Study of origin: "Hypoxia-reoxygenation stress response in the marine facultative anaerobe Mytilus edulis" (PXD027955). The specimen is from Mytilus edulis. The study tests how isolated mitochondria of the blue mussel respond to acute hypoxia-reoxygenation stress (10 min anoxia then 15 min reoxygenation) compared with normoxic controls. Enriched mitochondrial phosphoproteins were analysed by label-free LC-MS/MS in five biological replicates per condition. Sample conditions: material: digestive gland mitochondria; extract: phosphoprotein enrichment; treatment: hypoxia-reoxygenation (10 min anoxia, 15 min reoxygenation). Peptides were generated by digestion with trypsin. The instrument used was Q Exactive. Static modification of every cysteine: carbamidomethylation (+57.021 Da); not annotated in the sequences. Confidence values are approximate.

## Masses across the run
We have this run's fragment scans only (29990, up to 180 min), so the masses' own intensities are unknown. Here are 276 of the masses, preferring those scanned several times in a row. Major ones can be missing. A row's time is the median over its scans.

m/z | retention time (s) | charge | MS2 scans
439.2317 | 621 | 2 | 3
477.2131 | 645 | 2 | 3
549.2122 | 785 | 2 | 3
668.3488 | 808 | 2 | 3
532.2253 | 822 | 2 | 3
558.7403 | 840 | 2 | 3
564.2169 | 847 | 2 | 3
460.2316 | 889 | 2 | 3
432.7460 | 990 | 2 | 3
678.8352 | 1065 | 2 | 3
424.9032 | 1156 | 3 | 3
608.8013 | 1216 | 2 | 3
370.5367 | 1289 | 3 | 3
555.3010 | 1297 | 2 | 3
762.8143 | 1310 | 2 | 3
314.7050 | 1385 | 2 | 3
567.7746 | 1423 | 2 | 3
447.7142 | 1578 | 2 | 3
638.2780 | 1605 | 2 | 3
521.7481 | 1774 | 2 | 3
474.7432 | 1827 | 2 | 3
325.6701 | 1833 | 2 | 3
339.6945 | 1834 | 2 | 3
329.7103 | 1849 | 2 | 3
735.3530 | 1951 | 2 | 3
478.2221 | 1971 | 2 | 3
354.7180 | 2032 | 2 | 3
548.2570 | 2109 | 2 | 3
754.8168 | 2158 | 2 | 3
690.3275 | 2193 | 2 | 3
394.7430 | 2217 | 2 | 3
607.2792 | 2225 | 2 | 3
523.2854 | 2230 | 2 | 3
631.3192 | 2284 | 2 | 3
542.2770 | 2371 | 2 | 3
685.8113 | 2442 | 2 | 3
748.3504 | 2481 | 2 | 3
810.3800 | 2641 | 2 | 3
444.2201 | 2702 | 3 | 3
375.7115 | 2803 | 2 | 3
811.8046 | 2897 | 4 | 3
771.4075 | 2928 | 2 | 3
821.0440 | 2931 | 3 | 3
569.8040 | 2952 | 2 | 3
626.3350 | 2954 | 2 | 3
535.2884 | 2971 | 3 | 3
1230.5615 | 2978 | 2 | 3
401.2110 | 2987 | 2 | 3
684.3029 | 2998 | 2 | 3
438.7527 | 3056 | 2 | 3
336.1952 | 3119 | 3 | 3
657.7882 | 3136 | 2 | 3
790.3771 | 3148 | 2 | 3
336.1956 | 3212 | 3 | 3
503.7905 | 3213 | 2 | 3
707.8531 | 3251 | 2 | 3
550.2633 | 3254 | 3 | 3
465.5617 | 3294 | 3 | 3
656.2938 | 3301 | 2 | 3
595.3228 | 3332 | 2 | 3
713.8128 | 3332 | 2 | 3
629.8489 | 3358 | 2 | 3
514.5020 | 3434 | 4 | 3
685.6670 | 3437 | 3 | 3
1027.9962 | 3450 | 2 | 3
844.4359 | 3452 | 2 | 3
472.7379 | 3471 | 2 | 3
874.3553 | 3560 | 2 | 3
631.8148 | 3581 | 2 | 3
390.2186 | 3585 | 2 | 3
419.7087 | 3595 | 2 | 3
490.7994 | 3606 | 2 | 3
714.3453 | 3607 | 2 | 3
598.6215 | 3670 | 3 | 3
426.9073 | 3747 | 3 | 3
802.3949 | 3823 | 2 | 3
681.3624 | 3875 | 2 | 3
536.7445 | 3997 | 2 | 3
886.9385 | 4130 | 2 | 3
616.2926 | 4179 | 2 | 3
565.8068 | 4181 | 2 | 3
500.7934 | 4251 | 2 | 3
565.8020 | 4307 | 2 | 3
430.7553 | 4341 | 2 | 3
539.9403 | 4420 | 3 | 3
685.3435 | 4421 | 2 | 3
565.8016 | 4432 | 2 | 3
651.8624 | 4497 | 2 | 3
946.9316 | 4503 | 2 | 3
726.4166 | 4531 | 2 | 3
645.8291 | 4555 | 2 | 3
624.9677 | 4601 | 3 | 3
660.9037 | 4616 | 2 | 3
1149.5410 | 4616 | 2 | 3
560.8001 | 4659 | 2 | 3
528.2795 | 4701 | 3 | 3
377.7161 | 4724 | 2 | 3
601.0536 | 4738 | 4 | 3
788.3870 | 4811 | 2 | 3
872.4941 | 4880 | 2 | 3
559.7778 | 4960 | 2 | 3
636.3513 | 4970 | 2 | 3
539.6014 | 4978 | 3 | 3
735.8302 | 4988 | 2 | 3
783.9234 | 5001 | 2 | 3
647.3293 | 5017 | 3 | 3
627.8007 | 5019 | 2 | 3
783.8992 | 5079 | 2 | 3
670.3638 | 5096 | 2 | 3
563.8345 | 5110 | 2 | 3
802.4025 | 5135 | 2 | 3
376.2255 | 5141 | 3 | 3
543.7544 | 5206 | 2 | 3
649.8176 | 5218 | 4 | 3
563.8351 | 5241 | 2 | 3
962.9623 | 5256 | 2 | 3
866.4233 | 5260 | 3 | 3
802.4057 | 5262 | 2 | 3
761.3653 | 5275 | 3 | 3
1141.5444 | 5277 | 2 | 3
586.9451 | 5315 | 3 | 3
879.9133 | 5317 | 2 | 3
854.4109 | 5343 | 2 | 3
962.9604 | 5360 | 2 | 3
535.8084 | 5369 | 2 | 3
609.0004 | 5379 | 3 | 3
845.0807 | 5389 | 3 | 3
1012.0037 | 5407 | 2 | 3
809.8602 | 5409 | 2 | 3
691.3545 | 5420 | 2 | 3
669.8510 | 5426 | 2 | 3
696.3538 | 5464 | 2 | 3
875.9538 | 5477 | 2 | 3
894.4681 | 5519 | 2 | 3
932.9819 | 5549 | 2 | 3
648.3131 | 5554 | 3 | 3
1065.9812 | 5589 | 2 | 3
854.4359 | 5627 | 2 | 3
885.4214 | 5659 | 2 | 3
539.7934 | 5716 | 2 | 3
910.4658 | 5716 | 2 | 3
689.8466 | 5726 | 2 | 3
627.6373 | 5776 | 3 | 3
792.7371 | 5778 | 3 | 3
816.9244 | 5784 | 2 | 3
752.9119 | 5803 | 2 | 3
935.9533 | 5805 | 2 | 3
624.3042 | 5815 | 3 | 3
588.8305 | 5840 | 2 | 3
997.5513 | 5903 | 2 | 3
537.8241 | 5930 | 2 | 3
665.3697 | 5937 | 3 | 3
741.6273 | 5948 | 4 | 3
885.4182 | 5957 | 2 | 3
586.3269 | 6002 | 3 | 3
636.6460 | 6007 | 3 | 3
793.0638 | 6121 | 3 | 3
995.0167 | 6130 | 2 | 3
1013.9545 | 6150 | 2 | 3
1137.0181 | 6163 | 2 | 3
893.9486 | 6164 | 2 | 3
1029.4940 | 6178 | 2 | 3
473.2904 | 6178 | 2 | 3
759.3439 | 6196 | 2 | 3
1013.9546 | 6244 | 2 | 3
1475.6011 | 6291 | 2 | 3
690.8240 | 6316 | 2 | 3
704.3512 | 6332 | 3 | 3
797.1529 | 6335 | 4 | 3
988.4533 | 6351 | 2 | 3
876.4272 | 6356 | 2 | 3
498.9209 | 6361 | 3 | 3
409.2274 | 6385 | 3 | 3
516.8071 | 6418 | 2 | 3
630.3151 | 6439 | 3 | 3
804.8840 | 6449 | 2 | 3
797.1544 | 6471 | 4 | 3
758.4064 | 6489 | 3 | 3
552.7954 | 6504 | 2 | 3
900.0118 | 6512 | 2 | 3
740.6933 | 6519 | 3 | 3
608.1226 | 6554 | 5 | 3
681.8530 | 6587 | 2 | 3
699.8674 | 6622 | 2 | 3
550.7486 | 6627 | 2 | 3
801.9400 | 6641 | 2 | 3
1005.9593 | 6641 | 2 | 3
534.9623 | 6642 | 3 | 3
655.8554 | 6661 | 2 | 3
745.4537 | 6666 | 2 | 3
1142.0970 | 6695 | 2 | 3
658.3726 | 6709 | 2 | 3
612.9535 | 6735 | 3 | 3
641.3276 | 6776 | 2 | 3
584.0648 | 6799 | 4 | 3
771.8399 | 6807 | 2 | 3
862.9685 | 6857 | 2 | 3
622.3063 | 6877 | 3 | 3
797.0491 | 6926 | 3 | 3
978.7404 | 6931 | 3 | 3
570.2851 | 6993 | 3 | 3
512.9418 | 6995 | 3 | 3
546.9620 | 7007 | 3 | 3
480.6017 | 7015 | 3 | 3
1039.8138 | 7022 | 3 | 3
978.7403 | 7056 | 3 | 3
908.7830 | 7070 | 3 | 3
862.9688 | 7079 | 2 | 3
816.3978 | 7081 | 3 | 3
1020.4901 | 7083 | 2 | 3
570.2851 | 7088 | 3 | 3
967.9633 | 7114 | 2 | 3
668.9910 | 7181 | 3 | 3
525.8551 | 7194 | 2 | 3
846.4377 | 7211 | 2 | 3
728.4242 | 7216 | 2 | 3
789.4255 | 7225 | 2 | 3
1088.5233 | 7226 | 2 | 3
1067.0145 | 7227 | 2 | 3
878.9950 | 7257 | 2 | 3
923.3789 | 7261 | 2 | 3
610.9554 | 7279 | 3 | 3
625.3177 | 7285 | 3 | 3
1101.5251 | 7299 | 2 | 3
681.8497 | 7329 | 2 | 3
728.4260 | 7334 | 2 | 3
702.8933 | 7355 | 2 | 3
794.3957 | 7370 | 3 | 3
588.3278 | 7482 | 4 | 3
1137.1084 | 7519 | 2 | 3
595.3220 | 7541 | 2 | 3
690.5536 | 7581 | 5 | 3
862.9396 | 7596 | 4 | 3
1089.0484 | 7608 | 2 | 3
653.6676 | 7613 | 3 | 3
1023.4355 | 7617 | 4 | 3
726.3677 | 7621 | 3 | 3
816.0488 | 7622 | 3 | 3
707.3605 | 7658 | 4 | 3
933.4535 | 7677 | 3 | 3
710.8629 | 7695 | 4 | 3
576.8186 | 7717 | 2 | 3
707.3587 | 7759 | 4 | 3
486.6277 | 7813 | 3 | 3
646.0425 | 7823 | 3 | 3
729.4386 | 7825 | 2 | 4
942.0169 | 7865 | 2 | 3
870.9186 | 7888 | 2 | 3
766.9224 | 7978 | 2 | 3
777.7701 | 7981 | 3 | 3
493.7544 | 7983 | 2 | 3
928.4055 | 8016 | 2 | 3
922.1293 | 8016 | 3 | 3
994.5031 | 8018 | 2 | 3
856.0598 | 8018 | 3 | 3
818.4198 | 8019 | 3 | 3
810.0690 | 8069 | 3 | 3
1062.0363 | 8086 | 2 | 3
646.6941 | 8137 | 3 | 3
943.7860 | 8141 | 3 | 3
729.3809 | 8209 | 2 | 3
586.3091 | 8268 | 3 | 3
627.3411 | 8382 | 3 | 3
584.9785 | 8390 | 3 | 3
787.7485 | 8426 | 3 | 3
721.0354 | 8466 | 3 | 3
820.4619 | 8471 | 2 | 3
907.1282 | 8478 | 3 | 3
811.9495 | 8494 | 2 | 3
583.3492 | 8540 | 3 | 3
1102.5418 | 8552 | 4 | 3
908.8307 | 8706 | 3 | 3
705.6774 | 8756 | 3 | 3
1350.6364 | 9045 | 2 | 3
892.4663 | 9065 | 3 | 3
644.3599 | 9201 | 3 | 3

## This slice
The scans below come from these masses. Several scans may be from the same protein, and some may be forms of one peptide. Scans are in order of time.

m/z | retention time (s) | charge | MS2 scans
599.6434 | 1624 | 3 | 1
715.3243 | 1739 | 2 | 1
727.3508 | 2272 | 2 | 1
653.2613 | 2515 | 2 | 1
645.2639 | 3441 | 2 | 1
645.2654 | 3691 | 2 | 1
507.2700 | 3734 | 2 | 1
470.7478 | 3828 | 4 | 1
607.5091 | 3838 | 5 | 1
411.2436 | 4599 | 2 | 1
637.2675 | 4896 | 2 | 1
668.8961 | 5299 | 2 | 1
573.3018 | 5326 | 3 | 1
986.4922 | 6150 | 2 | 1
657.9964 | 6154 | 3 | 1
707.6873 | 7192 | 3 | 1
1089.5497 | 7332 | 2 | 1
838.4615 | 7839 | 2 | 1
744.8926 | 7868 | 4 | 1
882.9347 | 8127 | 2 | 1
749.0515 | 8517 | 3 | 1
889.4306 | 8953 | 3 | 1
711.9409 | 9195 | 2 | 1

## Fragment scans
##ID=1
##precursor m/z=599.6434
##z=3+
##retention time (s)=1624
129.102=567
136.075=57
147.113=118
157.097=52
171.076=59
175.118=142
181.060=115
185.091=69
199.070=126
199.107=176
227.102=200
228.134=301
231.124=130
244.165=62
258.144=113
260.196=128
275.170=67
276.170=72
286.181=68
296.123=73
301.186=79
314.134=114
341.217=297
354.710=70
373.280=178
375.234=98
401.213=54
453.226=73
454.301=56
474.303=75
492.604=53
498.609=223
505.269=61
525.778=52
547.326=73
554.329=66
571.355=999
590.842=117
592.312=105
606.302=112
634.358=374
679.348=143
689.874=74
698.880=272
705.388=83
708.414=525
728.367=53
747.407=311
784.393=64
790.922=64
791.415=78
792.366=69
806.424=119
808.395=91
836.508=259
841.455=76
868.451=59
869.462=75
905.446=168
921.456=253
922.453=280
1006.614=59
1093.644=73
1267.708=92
Fragment assignments: 175.118 y1 +R; 375.234 y3 +TV; 474.303 y4 +V; 571.355 y5 +P; 286.181 y5^2+; 708.414 y6 +H; 354.710 y6^2+; 836.508 y7 +K; 1006.614 y9 +GI; 1093.644 y10 +S; 547.326 y10^2+; 590.842 y11^2+ +S; 1267.708 y12 +S; 634.358 y12^2+; 698.880 y13^2+ +E; 747.407 y14^2+ +P; 498.609 y14^3+; 790.922 y15^2+ +S; 554.329 y5-17; 689.874 y13-18^2+; 199.070 b2-18; 157.097 internal SP-28; 185.091 internal SP; 199.107 internal PE-28; 227.102 internal PE; 258.144 internal SGI; 296.123 internal SPE-18; 314.134 internal SPE
Rank 1: ESSPESSSGIKHPVTVR (99%)
Protein: L-2-hydroxyglutarate dehydrogenase, mitochondrial (MEDL_41068, A0A8S3TBA5)

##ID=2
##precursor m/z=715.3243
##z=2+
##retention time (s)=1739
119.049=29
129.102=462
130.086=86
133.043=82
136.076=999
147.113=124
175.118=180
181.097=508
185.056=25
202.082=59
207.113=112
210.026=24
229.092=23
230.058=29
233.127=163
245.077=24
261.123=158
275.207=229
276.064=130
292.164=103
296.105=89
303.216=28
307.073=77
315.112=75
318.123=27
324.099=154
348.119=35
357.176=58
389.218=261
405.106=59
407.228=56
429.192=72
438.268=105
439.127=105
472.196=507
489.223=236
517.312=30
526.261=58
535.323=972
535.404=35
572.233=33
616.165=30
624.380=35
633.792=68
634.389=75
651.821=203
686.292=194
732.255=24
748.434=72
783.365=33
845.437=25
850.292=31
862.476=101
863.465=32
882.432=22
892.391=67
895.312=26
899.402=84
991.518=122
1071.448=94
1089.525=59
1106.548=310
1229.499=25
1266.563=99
Fragment assignments: 147.113 y1 +K; 275.207 y2 +K; 438.268 y3 +Y; 535.323 y4 +P; 634.389 y5 +V; 748.434 y6 +N; 862.476 y7 +N; 991.518 y8 +E; 1106.548 y9 +D; 1266.563 y10 +C; 633.792 y10^2+; 324.099 b2 +YC; 439.127 b3 +D; 895.312 b7; 129.102 y1-18; 130.086 y1-17; 517.312 y4-18; 1089.525 y9-17; 296.105 a2; 229.092 internal NN; 233.127 internal PY-28; 245.077 internal DE; 261.123 internal PY; 276.064 internal CD; 292.164 internal YK; 389.218 internal PYK; 405.106 internal CDE; 133.043 Imm-C(cam); 136.076 Imm-Y
Rank 1: YCDENNVPYKK (99%)
Protein: L-2-hydroxyglutarate dehydrogenase, mitochondrial (MEDL_41068, A0A8S3TBA5)

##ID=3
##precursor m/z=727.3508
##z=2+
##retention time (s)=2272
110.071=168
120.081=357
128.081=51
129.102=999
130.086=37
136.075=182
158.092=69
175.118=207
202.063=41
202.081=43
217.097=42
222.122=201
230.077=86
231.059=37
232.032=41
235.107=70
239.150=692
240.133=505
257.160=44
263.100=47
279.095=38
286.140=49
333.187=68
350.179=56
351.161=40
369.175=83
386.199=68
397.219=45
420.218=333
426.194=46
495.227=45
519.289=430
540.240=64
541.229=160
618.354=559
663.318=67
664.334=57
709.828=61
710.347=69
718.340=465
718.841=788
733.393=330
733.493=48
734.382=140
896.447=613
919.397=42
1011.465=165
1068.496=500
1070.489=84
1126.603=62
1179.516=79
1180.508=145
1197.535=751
Fragment assignments: 175.118 y1 +R; 333.187 y3 +GT; 420.218 y4 +S; 519.289 y5 +V; 618.354 y6 +V; 733.393 y7 +D; 896.447 y8 +Y; 1011.465 y9 +D; 1068.496 y10 +G; 1197.535 y11 +E; 663.318 y12^2+ +K; 257.160 b2 +QK; 386.199 b3 +E; 158.092 y1-17; 1179.516 y11-18; 1180.508 y11-17; 239.150 b2-18; 240.133 b2-17; 369.175 b3-17; 426.194 b4-17; 540.240 b5-18; 541.229 b5-17; 718.340 precursor-18^2+; 718.841 precursor-17^2+; 279.095 internal DY; 136.075 Imm-Y
Rank 1: QKEGDYDVVSGTR (99%)
Protein: Dolichol-phosphate mannosyltransferase subunit 1 (MEDL_40196, A0A8S3T029)

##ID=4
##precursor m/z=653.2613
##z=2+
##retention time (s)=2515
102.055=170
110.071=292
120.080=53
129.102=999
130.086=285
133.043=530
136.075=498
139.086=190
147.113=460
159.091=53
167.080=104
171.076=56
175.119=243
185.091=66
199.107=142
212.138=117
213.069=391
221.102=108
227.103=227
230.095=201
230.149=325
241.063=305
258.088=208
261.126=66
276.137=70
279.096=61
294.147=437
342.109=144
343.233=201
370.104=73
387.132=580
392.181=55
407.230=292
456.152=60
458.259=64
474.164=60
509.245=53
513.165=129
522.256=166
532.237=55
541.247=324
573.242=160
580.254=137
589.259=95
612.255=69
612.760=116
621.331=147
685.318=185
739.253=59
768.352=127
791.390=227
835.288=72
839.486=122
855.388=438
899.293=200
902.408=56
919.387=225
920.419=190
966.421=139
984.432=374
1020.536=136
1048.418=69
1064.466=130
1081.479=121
Fragment assignments: 147.113 y1 +K; 294.147 y2 +M(+15.99); 407.230 y3 +I; 522.256 y4 +D; 685.318 y5 +Y; 919.387 y7 +SM(+15.99); 1048.418 y8 +E; 573.242 y9^2+ +P; 258.088 b2 +CP; 387.132 b3 +E; 474.164 b4 +S; 899.293 b7 +M(+15.99)YD; 129.102 y1-18; 130.086 y1-17; 230.149 y2-64; 276.137 y2-18; 343.233 y3-64; 458.259 y4-64; 768.352 y6-64; 855.388 y7-64; 984.432 y8-64; 1081.479 y9-64; 541.247 y9-64^2+; 456.152 b4-18; 835.288 b7-64; 133.043 a1; 230.095 a2; 392.181 internal YDI; 513.165 internal SM(+15.99)YD; 739.253 internal PESM(+15.99)YD; 102.055 Imm-E; 136.075 Imm-Y
Rank 1: CPESM(+15.99)YDIM(+15.99)K (99%)
Protein: Tyrosine-protein kinase (MEDL_6393, A0A8S3Q462)

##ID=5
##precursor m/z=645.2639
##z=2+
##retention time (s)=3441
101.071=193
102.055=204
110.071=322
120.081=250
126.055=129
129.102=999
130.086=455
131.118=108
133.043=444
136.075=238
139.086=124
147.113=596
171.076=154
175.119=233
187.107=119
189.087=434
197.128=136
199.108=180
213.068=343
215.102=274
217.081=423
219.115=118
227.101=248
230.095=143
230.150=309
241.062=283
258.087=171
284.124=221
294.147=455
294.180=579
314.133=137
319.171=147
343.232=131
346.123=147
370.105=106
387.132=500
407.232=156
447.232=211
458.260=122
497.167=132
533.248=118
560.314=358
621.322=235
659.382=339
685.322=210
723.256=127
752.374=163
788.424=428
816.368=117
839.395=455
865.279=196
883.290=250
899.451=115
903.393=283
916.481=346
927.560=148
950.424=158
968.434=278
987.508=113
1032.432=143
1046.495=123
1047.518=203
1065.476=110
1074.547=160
Compared with scan 4, the neutral mass is about 15.99 Da lighter. Shared peaks include that scan's b2, b3, y1, y2, y3 and y5. Moved by the same mass: scan 4's b7 to 883.290, y7 to 903.393, y8 to 1032.432.
Fragment assignments: 147.113 y1 +K; 294.147 y2 +M(+15.99); 407.232 y3 +I; 685.322 y5 +YD; 816.368 y6 +M; 903.393 y7 +S; 1032.432 y8 +E; 258.087 b2 +CP; 387.132 b3 +E; 883.290 b7; 129.102 y1-18; 130.086 y1-17; 230.150 y2-64; 343.232 y3-64; 458.260 y4-64; 621.322 y5-64; 839.395 y7-64; 968.434 y8-64; 865.279 b7-18; 133.043 a1; 230.095 a2; 314.133 internal PES; 497.167 internal SMYD; 102.055 Imm-E; 136.075 Imm-Y
Rank 1: CPESMYDIM(+15.99)K (99%)
Protein: Tyrosine-protein kinase (MEDL_6393, A0A8S3Q462)

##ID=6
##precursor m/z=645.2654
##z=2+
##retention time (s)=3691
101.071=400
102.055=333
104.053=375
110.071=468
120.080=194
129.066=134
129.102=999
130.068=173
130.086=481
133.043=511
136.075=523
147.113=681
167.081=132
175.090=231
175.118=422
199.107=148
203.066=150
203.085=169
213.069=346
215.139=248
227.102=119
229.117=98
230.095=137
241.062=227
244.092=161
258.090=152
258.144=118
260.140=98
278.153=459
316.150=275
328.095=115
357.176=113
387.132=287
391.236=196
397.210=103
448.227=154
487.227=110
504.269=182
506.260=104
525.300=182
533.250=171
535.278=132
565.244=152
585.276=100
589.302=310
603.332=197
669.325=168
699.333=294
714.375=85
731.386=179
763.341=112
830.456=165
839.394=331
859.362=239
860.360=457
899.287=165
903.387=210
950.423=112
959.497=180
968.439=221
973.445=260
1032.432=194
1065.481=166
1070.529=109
Same precursor as scan 5, but 4 min later. A modification may sit on another residue here, which would move the fragments between the two sites. The peaks in common include scan 5's b2, b3, y1, y7 and y8.
Fragment assignments: 147.113 y1 +K; 278.153 y2 +M; 391.236 y3 +I; 506.260 y4 +D; 669.325 y5 +Y; 903.387 y7 +SM(+15.99); 1032.432 y8 +E; 565.244 y9^2+ +P; 258.090 b2 +CP; 387.132 b3 +E; 899.287 b7; 129.102 y1-18; 130.086 y1-17; 260.140 y2-18; 839.394 y7-64; 968.439 y8-64; 1065.481 y9-64; 533.250 y9-64^2+; 133.043 a1; 230.095 a2; 102.055 Imm-E; 104.053 Imm-M; 136.075 Imm-Y
Rank 1: CPESM(+15.99)YDIMK (99%)
Protein: Tyrosine-protein kinase (MEDL_6393, A0A8S3Q462)
Likely co-fragmented peptide: SDLLCNHWSR (2+, m/z 644.30): 175.118 y1; 203.066 b2; 316.150 b3; 448.227 y3; 699.333 y5; 859.362 y6

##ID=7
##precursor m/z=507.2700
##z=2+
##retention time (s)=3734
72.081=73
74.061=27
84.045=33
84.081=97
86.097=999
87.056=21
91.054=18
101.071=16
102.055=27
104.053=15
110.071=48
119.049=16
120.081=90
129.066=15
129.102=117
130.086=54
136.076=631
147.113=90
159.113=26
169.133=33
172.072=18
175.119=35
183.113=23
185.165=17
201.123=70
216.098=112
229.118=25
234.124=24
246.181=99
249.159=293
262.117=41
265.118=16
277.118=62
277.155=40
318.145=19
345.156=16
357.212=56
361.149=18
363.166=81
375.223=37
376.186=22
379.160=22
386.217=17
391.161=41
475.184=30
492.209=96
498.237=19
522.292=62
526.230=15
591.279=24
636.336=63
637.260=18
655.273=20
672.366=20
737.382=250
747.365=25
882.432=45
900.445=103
Fragment assignments: 147.113 y1 +K; 246.181 y2 +V; 375.223 y3 +E; 522.292 y4 +F; 636.336 y5 +N; 737.382 y6 +T; 900.445 y7 +Y; 277.155 b2 +IY; 129.102 y1-18; 130.086 y1-17; 357.212 y3-18; 882.432 y7-18; 249.159 a2; 201.123 internal EV-28; 216.098 internal TN; 229.118 internal EV; 234.124 internal NF-28; 262.117 internal NF; 265.118 internal YT; 277.118 internal FE; 345.156 internal TNF-18; 361.149 internal YTN-18; 363.166 internal TNF; 376.186 internal FEV; 379.160 internal YTN; 391.161 internal NFE; 492.209 internal TNFE; 526.230 internal YTNF; 72.081 Imm-V; 74.061 Imm-T; 84.045 Imm-E-18; 84.081 Imm-K-17; 86.097 Imm-L/I; 87.056 Imm-N; 102.055 Imm-E; 120.081 Imm-F; 136.076 Imm-Y
Rank 1: IYTNFEVK (99%)
Protein: L-2-hydroxyglutarate dehydrogenase, mitochondrial (MEDL_41068, A0A8S3TBA5)

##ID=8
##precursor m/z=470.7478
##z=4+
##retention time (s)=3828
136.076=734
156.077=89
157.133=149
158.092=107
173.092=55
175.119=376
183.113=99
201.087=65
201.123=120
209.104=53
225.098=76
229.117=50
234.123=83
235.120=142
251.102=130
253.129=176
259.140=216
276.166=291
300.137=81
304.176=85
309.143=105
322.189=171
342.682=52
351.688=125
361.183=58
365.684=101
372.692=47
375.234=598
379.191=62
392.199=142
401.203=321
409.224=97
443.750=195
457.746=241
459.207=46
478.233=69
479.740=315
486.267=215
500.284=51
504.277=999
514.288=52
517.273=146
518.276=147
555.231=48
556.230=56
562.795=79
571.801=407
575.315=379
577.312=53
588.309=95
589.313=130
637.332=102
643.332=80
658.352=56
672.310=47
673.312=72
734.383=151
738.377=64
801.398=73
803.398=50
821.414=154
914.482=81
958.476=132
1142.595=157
Fragment assignments: 175.119 y1 +R; 276.166 y2 +T; 375.234 y3 +V; 504.277 y4 +E; 575.315 y5 +A; 738.377 y6 +Y; 322.189 b3 +AIH; 643.332 b6 +SPH; 372.692 b7^2+ +T; 801.398 b8 +G; 401.203 b8^2+; 914.482 b9 +I; 457.746 b9^2+; 514.288 b10^2+ +I; 1142.595 b11 +D; 571.801 b11^2+; 158.092 y1-17; 259.140 y2-17; 486.267 y4-18; 361.183 y6-17^2+; 304.176 b3-18; 392.199 b8-18^2+; 562.795 b11-18^2+; 157.133 a2; 173.092 internal AE-28; 183.113 internal VT-18; 201.087 internal AE; 201.123 internal VT; 225.098 internal HS; 229.117 internal ID; 235.120 internal PH; 459.207 internal HSPH; 136.076 Imm-Y
Rank 1: AIHSPHTGIIDYAEVTR (99%)
Protein: L-2-hydroxyglutarate dehydrogenase, mitochondrial (MEDL_41068, A0A8S3TBA5)

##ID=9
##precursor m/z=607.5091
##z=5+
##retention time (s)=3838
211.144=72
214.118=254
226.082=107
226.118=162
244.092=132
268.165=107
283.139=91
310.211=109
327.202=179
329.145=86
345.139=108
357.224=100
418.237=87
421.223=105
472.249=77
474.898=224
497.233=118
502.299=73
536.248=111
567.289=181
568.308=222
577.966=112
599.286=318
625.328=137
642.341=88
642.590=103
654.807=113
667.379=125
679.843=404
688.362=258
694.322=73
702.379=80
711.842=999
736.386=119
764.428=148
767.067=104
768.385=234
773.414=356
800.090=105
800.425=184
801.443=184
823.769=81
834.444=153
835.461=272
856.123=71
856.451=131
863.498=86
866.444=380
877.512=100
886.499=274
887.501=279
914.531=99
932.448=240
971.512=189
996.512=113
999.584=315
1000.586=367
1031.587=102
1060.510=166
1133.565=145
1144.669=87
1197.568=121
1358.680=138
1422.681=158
Fragment assignments: no ion series assigned
Rank 1: not identified

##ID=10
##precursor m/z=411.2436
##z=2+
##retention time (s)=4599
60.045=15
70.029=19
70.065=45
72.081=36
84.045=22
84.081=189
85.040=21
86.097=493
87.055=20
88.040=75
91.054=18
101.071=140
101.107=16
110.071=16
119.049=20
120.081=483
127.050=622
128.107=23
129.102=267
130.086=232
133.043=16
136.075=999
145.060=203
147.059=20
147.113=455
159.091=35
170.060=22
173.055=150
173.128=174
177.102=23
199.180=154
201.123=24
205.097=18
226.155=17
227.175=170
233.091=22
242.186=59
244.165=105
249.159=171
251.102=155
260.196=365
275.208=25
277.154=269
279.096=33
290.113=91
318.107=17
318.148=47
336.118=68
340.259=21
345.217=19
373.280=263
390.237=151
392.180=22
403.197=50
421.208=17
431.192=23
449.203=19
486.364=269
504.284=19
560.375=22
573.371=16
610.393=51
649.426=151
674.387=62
Fragment assignments: 147.113 y1 +K; 260.196 y2 +L; 373.280 y3 +L; 486.364 y4 +L; 649.426 y5 +Y; 173.055 b2 +GD; 336.118 b3 +Y; 449.203 b4 +L; 129.102 y1-18; 130.086 y1-17; 242.186 y2-18; 318.107 b3-18; 431.192 b4-18; 145.060 a2; 421.208 a4; 199.180 internal LL-28; 227.175 internal LL; 249.159 internal YL-28; 251.102 internal DY-28; 277.154 internal YL; 279.096 internal DY; 340.259 internal LLL; 390.237 internal YLL; 392.180 internal DYL; 84.081 Imm-K-17; 86.097 Imm-L/I; 88.040 Imm-D; 101.107 Imm-K; 136.075 Imm-Y
Rank 1: GDYLLLK (99%)
Protein: L-2-hydroxyglutarate dehydrogenase, mitochondrial (MEDL_41068, A0A8S3TBA5)

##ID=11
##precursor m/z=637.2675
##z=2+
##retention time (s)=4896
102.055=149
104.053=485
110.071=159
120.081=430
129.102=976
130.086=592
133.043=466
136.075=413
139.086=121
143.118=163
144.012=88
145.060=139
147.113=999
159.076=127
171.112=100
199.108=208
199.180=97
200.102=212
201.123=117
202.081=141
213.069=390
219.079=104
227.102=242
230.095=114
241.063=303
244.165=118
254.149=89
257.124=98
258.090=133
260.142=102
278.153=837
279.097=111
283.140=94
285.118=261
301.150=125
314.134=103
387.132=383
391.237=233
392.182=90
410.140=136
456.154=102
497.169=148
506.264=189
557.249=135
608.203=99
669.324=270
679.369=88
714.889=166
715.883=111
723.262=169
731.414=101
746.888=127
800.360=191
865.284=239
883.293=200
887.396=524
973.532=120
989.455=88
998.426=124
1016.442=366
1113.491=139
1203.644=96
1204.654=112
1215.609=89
Compared with scan 5, the neutral mass is about 15.99 Da lighter. Recurring here: scan 5's b2, b3, b7 and y1. Shifted by that mass: scan 5's y2 to 278.153, y3 to 391.237, y5 to 669.324, y6 to 800.360, y7 to 887.396.
Fragment assignments: 147.113 y1 +K; 278.153 y2 +M; 391.237 y3 +I; 506.264 y4 +D; 669.324 y5 +Y; 800.360 y6 +M; 887.396 y7 +S; 1016.442 y8 +E; 1113.491 y9 +P; 557.249 y9^2+; 258.090 b2 +CP; 387.132 b3 +E; 883.293 b7; 129.102 y1-18; 130.086 y1-17; 260.142 y2-18; 998.426 y8-18; 456.154 b4-18; 865.284 b7-18; 133.043 a1; 230.095 a2; 199.108 internal PE-28; 219.079 internal SM; 227.102 internal PE; 279.097 internal YD; 314.134 internal PES; 392.182 internal YDI; 410.140 internal MYD; 497.169 internal SMYD; 723.262 internal PESMYD; 102.055 Imm-E; 104.053 Imm-M; 136.075 Imm-Y
Rank 1: CPESMYDIMK (99%)
Protein: Tyrosine-protein kinase (MEDL_6393, A0A8S3Q462)

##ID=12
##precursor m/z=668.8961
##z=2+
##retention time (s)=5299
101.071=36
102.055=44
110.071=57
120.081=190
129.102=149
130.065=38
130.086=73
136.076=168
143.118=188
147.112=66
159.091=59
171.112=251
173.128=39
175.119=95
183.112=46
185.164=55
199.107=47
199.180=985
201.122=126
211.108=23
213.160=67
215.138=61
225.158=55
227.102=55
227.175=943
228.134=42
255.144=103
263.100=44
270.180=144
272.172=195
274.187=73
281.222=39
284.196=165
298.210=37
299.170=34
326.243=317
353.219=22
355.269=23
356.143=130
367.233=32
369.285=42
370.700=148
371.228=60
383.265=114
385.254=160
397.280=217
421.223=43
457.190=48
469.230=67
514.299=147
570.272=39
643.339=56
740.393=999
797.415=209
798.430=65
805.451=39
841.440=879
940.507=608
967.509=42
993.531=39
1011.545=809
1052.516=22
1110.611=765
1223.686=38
Fragment assignments: 175.119 y1 +R; 272.172 y2 +P; 385.254 y3 +I; 514.299 y4 +E; 643.339 y5 +E; 740.393 y6 +P; 370.700 y6^2+; 841.440 y7 +T; 421.223 y7^2+; 940.507 y8 +V; 1011.545 y9 +A; 1110.611 y10 +V; 1223.686 y11 +I; 227.175 b2 +LI; 326.243 b3 +V; 397.280 b4 +A; 255.144 y2-17; 993.531 y9-18; 199.180 a2; 369.285 a4; 143.118 internal VA-28; 171.112 internal VA; 173.128 internal VT-28; 183.112 internal VT-18; 185.164 internal IV-28; 199.107 internal TP; 201.122 internal VT; 213.160 internal IV; 227.102 internal PE; 270.180 internal VAV; 284.196 internal IVA; 356.143 internal PEE; 371.228 internal VAVT; 383.265 internal IVAV; 457.190 internal TPEE; 469.230 internal PEEI; 102.055 Imm-E
Rank 1: LIVAVTPEEIPR (99%)
Protein: L-2-hydroxyglutarate dehydrogenase, mitochondrial (MEDL_41068, A0A8S3TBA5)

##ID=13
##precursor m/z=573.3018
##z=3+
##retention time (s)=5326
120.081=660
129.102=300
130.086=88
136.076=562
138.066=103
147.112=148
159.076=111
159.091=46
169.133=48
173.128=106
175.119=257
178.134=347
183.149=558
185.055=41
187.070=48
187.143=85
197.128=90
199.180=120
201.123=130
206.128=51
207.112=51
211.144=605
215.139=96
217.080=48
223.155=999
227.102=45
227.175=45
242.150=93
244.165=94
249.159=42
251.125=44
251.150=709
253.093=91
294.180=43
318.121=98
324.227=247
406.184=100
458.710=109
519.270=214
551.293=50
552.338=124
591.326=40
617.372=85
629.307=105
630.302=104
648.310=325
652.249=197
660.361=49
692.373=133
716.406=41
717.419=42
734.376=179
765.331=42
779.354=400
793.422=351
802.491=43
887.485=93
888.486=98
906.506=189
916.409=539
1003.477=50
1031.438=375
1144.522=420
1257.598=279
Fragment assignments: 175.119 y1 +R; 406.184 y3 +AC; 519.270 y4 +I; 648.310 y5 +E; 779.354 y6 +M; 916.409 y7 +H; 458.710 y7^2+; 1031.438 y8 +D; 1144.522 y9 +L; 1257.598 y10 +I; 629.307 y10^2+; 734.376 y12^2+ +PI; 251.150 b2 +HL; 802.491 b7; 692.373 b12^2+; 318.121 y2-17; 630.302 y5-18; 223.155 a2; 183.149 internal LP-28; 199.180 internal II-28; 211.144 internal LP; 227.175 internal II; 253.093 internal DH; 324.227 internal LPI; 552.338 internal PIILD
Rank 1: HLPIILDHMEIACR (99%)
Protein: Letm1 RBD domain-containing protein (MEDL_48394, A0A8S3TZA9)

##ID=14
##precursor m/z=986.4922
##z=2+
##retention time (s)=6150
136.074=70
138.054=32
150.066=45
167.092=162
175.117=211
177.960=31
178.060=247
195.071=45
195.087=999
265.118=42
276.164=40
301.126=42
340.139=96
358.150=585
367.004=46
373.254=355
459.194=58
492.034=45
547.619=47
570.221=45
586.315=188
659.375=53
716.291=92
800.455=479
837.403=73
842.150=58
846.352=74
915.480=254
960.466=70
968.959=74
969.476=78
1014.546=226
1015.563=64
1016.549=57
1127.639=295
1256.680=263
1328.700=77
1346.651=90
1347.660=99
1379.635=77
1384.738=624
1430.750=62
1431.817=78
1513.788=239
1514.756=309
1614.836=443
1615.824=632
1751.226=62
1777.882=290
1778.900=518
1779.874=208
Fragment assignments: 175.117 y1 +R; 373.254 y3 +VV; 800.455 y7; 915.480 y8 +D; 1014.546 y9 +V; 1127.639 y10 +L; 1256.680 y11 +E; 1384.738 y13 +GA; 1513.788 y14 +E; 1614.836 y15 +T; 1777.882 y16 +Y; 195.087 b2 +GH; 358.150 b3 +Y; 459.194 b4 +T; 716.291 b7 +EGA; 340.139 b3-18; 570.221 b5-18; 1779.874 b17-18; 167.092 a2; 265.118 internal YT; 301.126 internal HY; 136.074 Imm-Y; 1778.900 y16 iso1
Rank 1: GHYTEGAELVDNVVDVVR (75%)

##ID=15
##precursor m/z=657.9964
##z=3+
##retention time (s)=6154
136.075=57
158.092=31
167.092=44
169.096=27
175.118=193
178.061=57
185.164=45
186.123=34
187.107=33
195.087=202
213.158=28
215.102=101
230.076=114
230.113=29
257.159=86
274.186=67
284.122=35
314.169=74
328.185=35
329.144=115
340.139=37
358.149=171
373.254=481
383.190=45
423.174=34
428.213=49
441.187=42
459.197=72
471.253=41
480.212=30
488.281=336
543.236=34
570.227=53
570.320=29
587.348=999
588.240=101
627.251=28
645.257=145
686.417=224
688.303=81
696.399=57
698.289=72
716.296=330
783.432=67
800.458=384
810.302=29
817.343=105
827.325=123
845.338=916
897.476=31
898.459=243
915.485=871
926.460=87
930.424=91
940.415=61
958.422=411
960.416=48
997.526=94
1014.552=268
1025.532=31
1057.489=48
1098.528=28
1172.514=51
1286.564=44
Fragment assignments: 175.118 y1 +R; 274.186 y2 +V; 373.254 y3 +V; 488.281 y4 +D; 587.348 y5 +V; 686.417 y6 +V; 800.458 y7 +N; 915.485 y8 +D; 1014.552 y9 +V; 195.087 b2 +GH; 358.149 b3 +Y; 459.197 b4 +T; 588.240 b5 +E; 645.257 b6 +G; 716.296 b7 +A; 845.338 b8 +E; 423.174 b8^2+; 958.422 b9 +L; 1057.489 b10 +V; 1172.514 b11 +D; 1286.564 b12 +N; 158.092 y1-17; 257.159 y2-17; 471.253 y4-17; 570.320 y5-17; 783.432 y7-17; 897.476 y8-18; 898.459 y8-17; 997.526 y9-17; 340.139 b3-18; 441.187 b4-18; 570.227 b5-18; 627.251 b6-18; 698.289 b7-18; 827.325 b8-18; 940.415 b9-18; 167.092 a2; 688.303 a7; 817.343 a8; 930.424 a9; 185.164 internal LV-28; 187.107 internal VD-28; 213.158 internal LV; 215.102 internal VD; 230.076 internal DN; 314.169 internal AEL; 328.185 internal LVD; 329.144 internal VDN; 428.213 internal VDNV; 136.075 Imm-Y
Rank 1: GHYTEGAELVDNVVDVVR (75%)

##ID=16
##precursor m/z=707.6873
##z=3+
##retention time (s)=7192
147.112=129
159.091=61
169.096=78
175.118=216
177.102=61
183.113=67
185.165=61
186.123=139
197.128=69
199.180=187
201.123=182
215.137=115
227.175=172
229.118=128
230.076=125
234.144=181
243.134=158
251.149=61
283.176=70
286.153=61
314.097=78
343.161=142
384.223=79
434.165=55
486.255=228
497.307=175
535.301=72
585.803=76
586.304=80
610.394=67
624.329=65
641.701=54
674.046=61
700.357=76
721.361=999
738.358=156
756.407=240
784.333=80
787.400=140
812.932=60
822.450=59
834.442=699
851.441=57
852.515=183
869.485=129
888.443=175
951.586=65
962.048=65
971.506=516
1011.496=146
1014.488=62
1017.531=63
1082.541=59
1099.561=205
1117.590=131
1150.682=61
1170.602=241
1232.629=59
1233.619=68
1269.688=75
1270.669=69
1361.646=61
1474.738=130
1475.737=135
Fragment assignments: 147.112 y1 +K; 234.144 y2 +S; 624.329 y5 +YQV; 787.400 y6 +Y; 888.443 y7 +T; 1117.590 y9 +TK; 1232.629 y10 +D; 1361.646 y11 +E; 1474.738 y12 +L; 1011.496 y17^2+; 1233.619 b11; 1099.561 y9-18; 286.153 b3-18; 1475.737 y12 iso1
Rank 1: VGFN(+0.98)DLLEDTKTYYQVSK (65%); alternatively VGFNDLLEDTKTYYQVSK picked at isotope +1 (25%)
Protein: Letm1 RBD domain-containing protein (MEDL_48394, A0A8S3TZA9)

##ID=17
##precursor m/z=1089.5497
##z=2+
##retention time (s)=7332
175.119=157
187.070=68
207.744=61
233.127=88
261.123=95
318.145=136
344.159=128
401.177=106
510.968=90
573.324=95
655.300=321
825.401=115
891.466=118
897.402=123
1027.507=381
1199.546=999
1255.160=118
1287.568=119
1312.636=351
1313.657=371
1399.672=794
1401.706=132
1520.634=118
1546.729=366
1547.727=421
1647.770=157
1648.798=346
Fragment assignments: 175.119 y1 +R; 655.300 y5; 825.401 y7 +GL; 1027.507 y9 +TT; 1199.546 y11 +GD; 1312.636 y12 +I; 1399.672 y13 +S; 1546.729 y14 +F; 1647.770 y15 +T; 897.402 y16-17^2+; 233.127 internal PY-28; 261.123 internal PY; 318.145 internal GPY; 1547.727 y14 iso1
Rank 1: VLGPYTFSIGDTTGLSTYER picked at isotope +1 (90%)
Protein: E1 ubiquitin-activating enzyme (MEDL_52832, A0A8S3U3H1)

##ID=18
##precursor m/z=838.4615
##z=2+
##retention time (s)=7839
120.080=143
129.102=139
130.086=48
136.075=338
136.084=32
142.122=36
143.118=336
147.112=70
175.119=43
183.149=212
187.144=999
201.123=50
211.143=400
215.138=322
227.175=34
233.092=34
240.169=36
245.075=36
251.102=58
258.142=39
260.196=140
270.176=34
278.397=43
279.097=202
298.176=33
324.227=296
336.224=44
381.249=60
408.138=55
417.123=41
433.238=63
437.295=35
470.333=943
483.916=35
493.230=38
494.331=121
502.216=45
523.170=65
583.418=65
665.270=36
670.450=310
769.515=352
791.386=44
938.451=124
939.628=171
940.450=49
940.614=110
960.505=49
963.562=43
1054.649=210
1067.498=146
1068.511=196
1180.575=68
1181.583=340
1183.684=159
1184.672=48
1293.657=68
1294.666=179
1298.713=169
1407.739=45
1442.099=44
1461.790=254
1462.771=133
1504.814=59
Fragment assignments: 147.112 y1 +K; 260.196 y2 +I; 470.333 y4 +PL; 583.418 y5 +L; 670.450 y6 +S; 769.515 y7 +V; 939.628 y9 +GL; 1054.649 y10 +D; 1183.684 y11 +E; 1298.713 y12 +D; 1461.790 y13 +Y; 215.138 b2 +TI; 493.230 b4 +YD; 129.102 y1-18; 130.086 y1-17; 187.144 a2; 183.149 internal LP-28; 201.123 internal SL; 211.143 internal LP; 227.175 internal LI; 245.075 internal DE; 251.102 internal YD-28; 279.097 internal YD; 298.176 internal SLP; 324.227 internal LPL; 408.138 internal YDE; 417.123 internal DEDG; 136.075 Imm-Y
Rank 1: TIYDEDGLVSLPLIK (99%)
Protein: CRBN (MEDL_67344, A0A8S3VLU4)

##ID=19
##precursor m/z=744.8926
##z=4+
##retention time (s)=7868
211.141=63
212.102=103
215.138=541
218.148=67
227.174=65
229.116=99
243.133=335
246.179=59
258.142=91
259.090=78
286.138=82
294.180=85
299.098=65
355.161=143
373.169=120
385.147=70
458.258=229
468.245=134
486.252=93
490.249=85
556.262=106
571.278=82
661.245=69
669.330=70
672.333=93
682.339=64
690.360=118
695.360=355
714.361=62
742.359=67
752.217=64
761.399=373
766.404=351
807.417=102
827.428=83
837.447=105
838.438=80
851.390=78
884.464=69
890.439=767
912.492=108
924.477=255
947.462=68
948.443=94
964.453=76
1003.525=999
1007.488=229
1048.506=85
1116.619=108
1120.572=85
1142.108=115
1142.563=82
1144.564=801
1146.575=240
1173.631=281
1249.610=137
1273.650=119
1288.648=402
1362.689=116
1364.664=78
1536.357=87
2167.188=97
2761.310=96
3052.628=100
Fragment assignments: 294.180 y2 +FK; 571.278 y4 +YN; 672.333 y5 +T; 948.443 y7 +FE; 1144.564 y9 +PV; 695.360 y17^3+; 761.399 y19^3+ +PT; 243.133 b2 +LE; 1120.572 b10; 1249.610 b11 +E; 1362.689 b12 +I; 215.138 a2; 556.262 internal PTVEE
Rank 1: LENSLHPTVEEILEVKPVFETYNFK picked at isotope +1 (90%)
Protein: Letm1 RBD domain-containing protein (MEDL_48394, A0A8S3TZA9)

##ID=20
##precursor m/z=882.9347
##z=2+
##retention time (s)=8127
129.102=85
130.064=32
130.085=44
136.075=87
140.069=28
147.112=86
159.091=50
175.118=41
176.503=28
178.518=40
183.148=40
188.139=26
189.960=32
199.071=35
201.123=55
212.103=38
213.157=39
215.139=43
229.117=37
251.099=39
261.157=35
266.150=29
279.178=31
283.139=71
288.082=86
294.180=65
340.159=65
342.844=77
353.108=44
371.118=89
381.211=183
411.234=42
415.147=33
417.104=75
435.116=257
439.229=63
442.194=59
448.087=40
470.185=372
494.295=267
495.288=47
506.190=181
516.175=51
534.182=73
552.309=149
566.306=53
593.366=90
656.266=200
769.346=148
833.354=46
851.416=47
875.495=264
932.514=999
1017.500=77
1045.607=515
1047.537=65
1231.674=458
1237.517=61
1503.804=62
Fragment assignments: 147.112 y1 +K; 294.180 y2 +F; 381.211 y3 +S; 494.295 y4 +L; 593.366 y5 +V; 875.495 y8 +PNA; 932.514 y9 +G; 1045.607 y10 +L; 1231.674 y11 +W; 435.116 b4; 534.182 b5 +V; 833.354 b7 +WL; 129.102 y1-18; 130.085 y1-17; 199.071 b2-64; 371.118 b4-64; 417.104 b4-18; 470.185 b5-64; 516.175 b5-18; 656.266 b6-64; 769.346 b7-64; 506.190 a5; 201.123 internal LS; 212.103 internal PN; 213.157 internal VL; 283.139 internal PNA; 288.082 internal N(+0.98)GD; 340.159 internal GPNA; 495.288 internal PNAVL; 159.091 Imm-W
Rank 1: M(+15.99)N(+0.98)GDVWLGPNAVLSFK (98%)
Protein: L-2-hydroxyglutarate dehydrogenase, mitochondrial (MEDL_41068, A0A8S3TBA5)

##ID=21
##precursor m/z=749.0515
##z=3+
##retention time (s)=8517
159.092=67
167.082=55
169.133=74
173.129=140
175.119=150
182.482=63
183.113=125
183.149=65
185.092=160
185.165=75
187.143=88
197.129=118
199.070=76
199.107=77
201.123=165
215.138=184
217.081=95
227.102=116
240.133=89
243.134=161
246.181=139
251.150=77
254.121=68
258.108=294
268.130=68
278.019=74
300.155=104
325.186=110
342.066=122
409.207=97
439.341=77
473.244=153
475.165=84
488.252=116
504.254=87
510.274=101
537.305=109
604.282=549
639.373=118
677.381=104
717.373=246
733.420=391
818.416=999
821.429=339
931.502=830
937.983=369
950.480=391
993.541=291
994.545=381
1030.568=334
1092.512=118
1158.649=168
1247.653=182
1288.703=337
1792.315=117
Fragment assignments: no ion series assigned
Rank 1: unidentified

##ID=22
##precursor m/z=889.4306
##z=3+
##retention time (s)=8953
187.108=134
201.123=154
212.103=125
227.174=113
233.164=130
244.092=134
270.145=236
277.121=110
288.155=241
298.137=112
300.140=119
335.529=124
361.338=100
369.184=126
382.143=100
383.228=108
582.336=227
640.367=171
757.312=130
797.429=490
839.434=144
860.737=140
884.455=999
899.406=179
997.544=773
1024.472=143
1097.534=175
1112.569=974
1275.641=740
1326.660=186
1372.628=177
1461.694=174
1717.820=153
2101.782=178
Fragment assignments: 582.336 y4; 797.429 y6 +SQ; 884.455 y7 +S; 997.544 y8 +L; 1112.569 y9 +D; 1275.641 y10 +Y; 1461.694 y11 +W; 187.108 b2 +SV; 288.155 b3 +T; 270.145 b3-18; 383.228 b4-18; 1372.628 b12-18; 201.123 internal VT; 244.092 internal QD
Rank 1: SVTIQDTEQTTWYDLSSQFFLR picked at isotope +1 (90%)
Protein: E1 ubiquitin-activating enzyme (MEDL_52832, A0A8S3U3H1)

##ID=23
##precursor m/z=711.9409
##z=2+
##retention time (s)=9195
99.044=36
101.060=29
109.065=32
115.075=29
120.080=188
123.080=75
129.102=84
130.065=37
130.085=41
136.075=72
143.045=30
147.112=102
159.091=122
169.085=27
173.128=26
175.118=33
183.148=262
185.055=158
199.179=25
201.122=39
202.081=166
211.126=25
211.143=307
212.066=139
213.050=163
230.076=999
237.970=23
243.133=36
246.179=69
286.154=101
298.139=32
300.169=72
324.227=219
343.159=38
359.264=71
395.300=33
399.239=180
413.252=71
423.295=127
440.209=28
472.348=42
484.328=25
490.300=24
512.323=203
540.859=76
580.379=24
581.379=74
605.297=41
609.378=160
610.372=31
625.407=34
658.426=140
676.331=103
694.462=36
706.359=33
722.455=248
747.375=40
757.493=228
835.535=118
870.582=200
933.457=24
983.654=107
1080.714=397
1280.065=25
Fragment assignments: 147.112 y1 +K; 246.179 y2 +V; 359.264 y3 +I; 472.348 y4 +L; 658.426 y5 +W; 757.493 y6 +V; 870.582 y7 +I; 983.654 y8 +L; 1080.714 y9 +P; 540.859 y9^2+; 230.076 b2 +DN; 343.159 b3 +L; 440.209 b4 +P; 129.102 y1-18; 130.085 y1-17; 212.066 b2-18; 213.050 b2-17; 202.081 a2; 183.148 internal LP-28; 211.143 internal LP; 286.154 internal VW; 300.169 internal WL; 324.227 internal LPL; 399.239 internal IVW; 413.252 internal WLI; 423.295 internal PLIV; 512.323 internal LIVW; 722.455 internal PLIVWL; 159.091 Imm-W
Rank 1: DNLPLIVWLIVK (99%)
Protein: Dolichol-phosphate mannosyltransferase subunit 1 (MEDL_40196, A0A8S3T029)

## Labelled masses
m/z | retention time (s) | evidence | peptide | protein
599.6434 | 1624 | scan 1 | ESSPESSSGIKHPVTVR | L-2-hydroxyglutarate dehydrogenase, mitochondrial (A0A8S3TBA5)
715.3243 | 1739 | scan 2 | YCDENNVPYKK | L-2-hydroxyglutarate dehydrogenase, mitochondrial (A0A8S3TBA5)
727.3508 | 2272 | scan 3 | QKEGDYDVVSGTR | Dolichol-phosphate mannosyltransferase subunit 1 (A0A8S3T029)
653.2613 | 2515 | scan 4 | CPESM(+15.99)YDIM(+15.99)K | Tyrosine-protein kinase (A0A8S3Q462)
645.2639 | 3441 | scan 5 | CPESMYDIM(+15.99)K | Tyrosine-protein kinase (A0A8S3Q462)
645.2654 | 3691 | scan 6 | CPESM(+15.99)YDIMK | Tyrosine-protein kinase (A0A8S3Q462)
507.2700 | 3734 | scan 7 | IYTNFEVK | L-2-hydroxyglutarate dehydrogenase, mitochondrial (A0A8S3TBA5)
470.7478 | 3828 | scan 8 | AIHSPHTGIIDYAEVTR | L-2-hydroxyglutarate dehydrogenase, mitochondrial (A0A8S3TBA5)
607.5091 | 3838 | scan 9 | unlabelled | -
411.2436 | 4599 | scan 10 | GDYLLLK | L-2-hydroxyglutarate dehydrogenase, mitochondrial (A0A8S3TBA5)
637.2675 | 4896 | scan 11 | CPESMYDIMK | Tyrosine-protein kinase (A0A8S3Q462)
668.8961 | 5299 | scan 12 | LIVAVTPEEIPR | L-2-hydroxyglutarate dehydrogenase, mitochondrial (A0A8S3TBA5)
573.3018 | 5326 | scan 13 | HLPIILDHMEIACR | Letm1 RBD domain-containing protein (A0A8S3TZA9)
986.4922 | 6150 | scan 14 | GHYTEGAELVDNVVDVVR (uncertain) | -
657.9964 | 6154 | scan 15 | GHYTEGAELVDNVVDVVR (uncertain) | -
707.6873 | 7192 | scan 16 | VGFN(+0.98)DLLEDTKTYYQVSK (uncertain) | Letm1 RBD domain-containing protein (A0A8S3TZA9)
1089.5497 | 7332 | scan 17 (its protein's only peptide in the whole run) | VLGPYTFSIGDTTGLSTYER picked at isotope +1 | E1 ubiquitin-activating enzyme (A0A8S3U3H1) (rests on one peptide)
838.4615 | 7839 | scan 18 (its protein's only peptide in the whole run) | TIYDEDGLVSLPLIK | CRBN (A0A8S3VLU4) (rests on one peptide)
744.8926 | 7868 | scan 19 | LENSLHPTVEEILEVKPVFETYNFK picked at isotope +1 | Letm1 RBD domain-containing protein (A0A8S3TZA9)
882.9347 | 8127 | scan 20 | M(+15.99)N(+0.98)GDVWLGPNAVLSFK | L-2-hydroxyglutarate dehydrogenase, mitochondrial (A0A8S3TBA5)
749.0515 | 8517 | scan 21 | unlabelled | -
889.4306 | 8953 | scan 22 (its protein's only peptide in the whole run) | SVTIQDTEQTTWYDLSSQFFLR picked at isotope +1 | E1 ubiquitin-activating enzyme (A0A8S3U3H1) (rests on one peptide)
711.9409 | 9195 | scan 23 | DNLPLIVWLIVK | Dolichol-phosphate mannosyltransferase subunit 1 (A0A8S3T029)

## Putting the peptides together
- Scans 1, 2, 7, 8, 10, 12 and 20: 7 peptides of L-2-hydroxyglutarate dehydrogenase, mitochondrial (MEDL_41068, A0A8S3TBA5). These scans cover residues 63-73, 77-88, 124-140, 153-160, 167-183, 222-228 and 258-273 of its 569 residues.
- Scans 3 and 23: 2 peptides of Dolichol-phosphate mannosyltransferase subunit 1 (MEDL_40196, A0A8S3T029). These scans cover residues 19-30 and 82-94 of its 455 residues.
- Scans 13, 16 and 19: 3 peptides of Letm1 RBD domain-containing protein (MEDL_48394, A0A8S3TZA9). These scans cover residues 70-87, 172-185 and 203-227 of its 594 residues.
- Scans 17 and 22: 2 peptides of E1 ubiquitin-activating enzyme (MEDL_52832, A0A8S3U3H1). These scans cover residues 75-96 and 246-265 of its 1070 residues.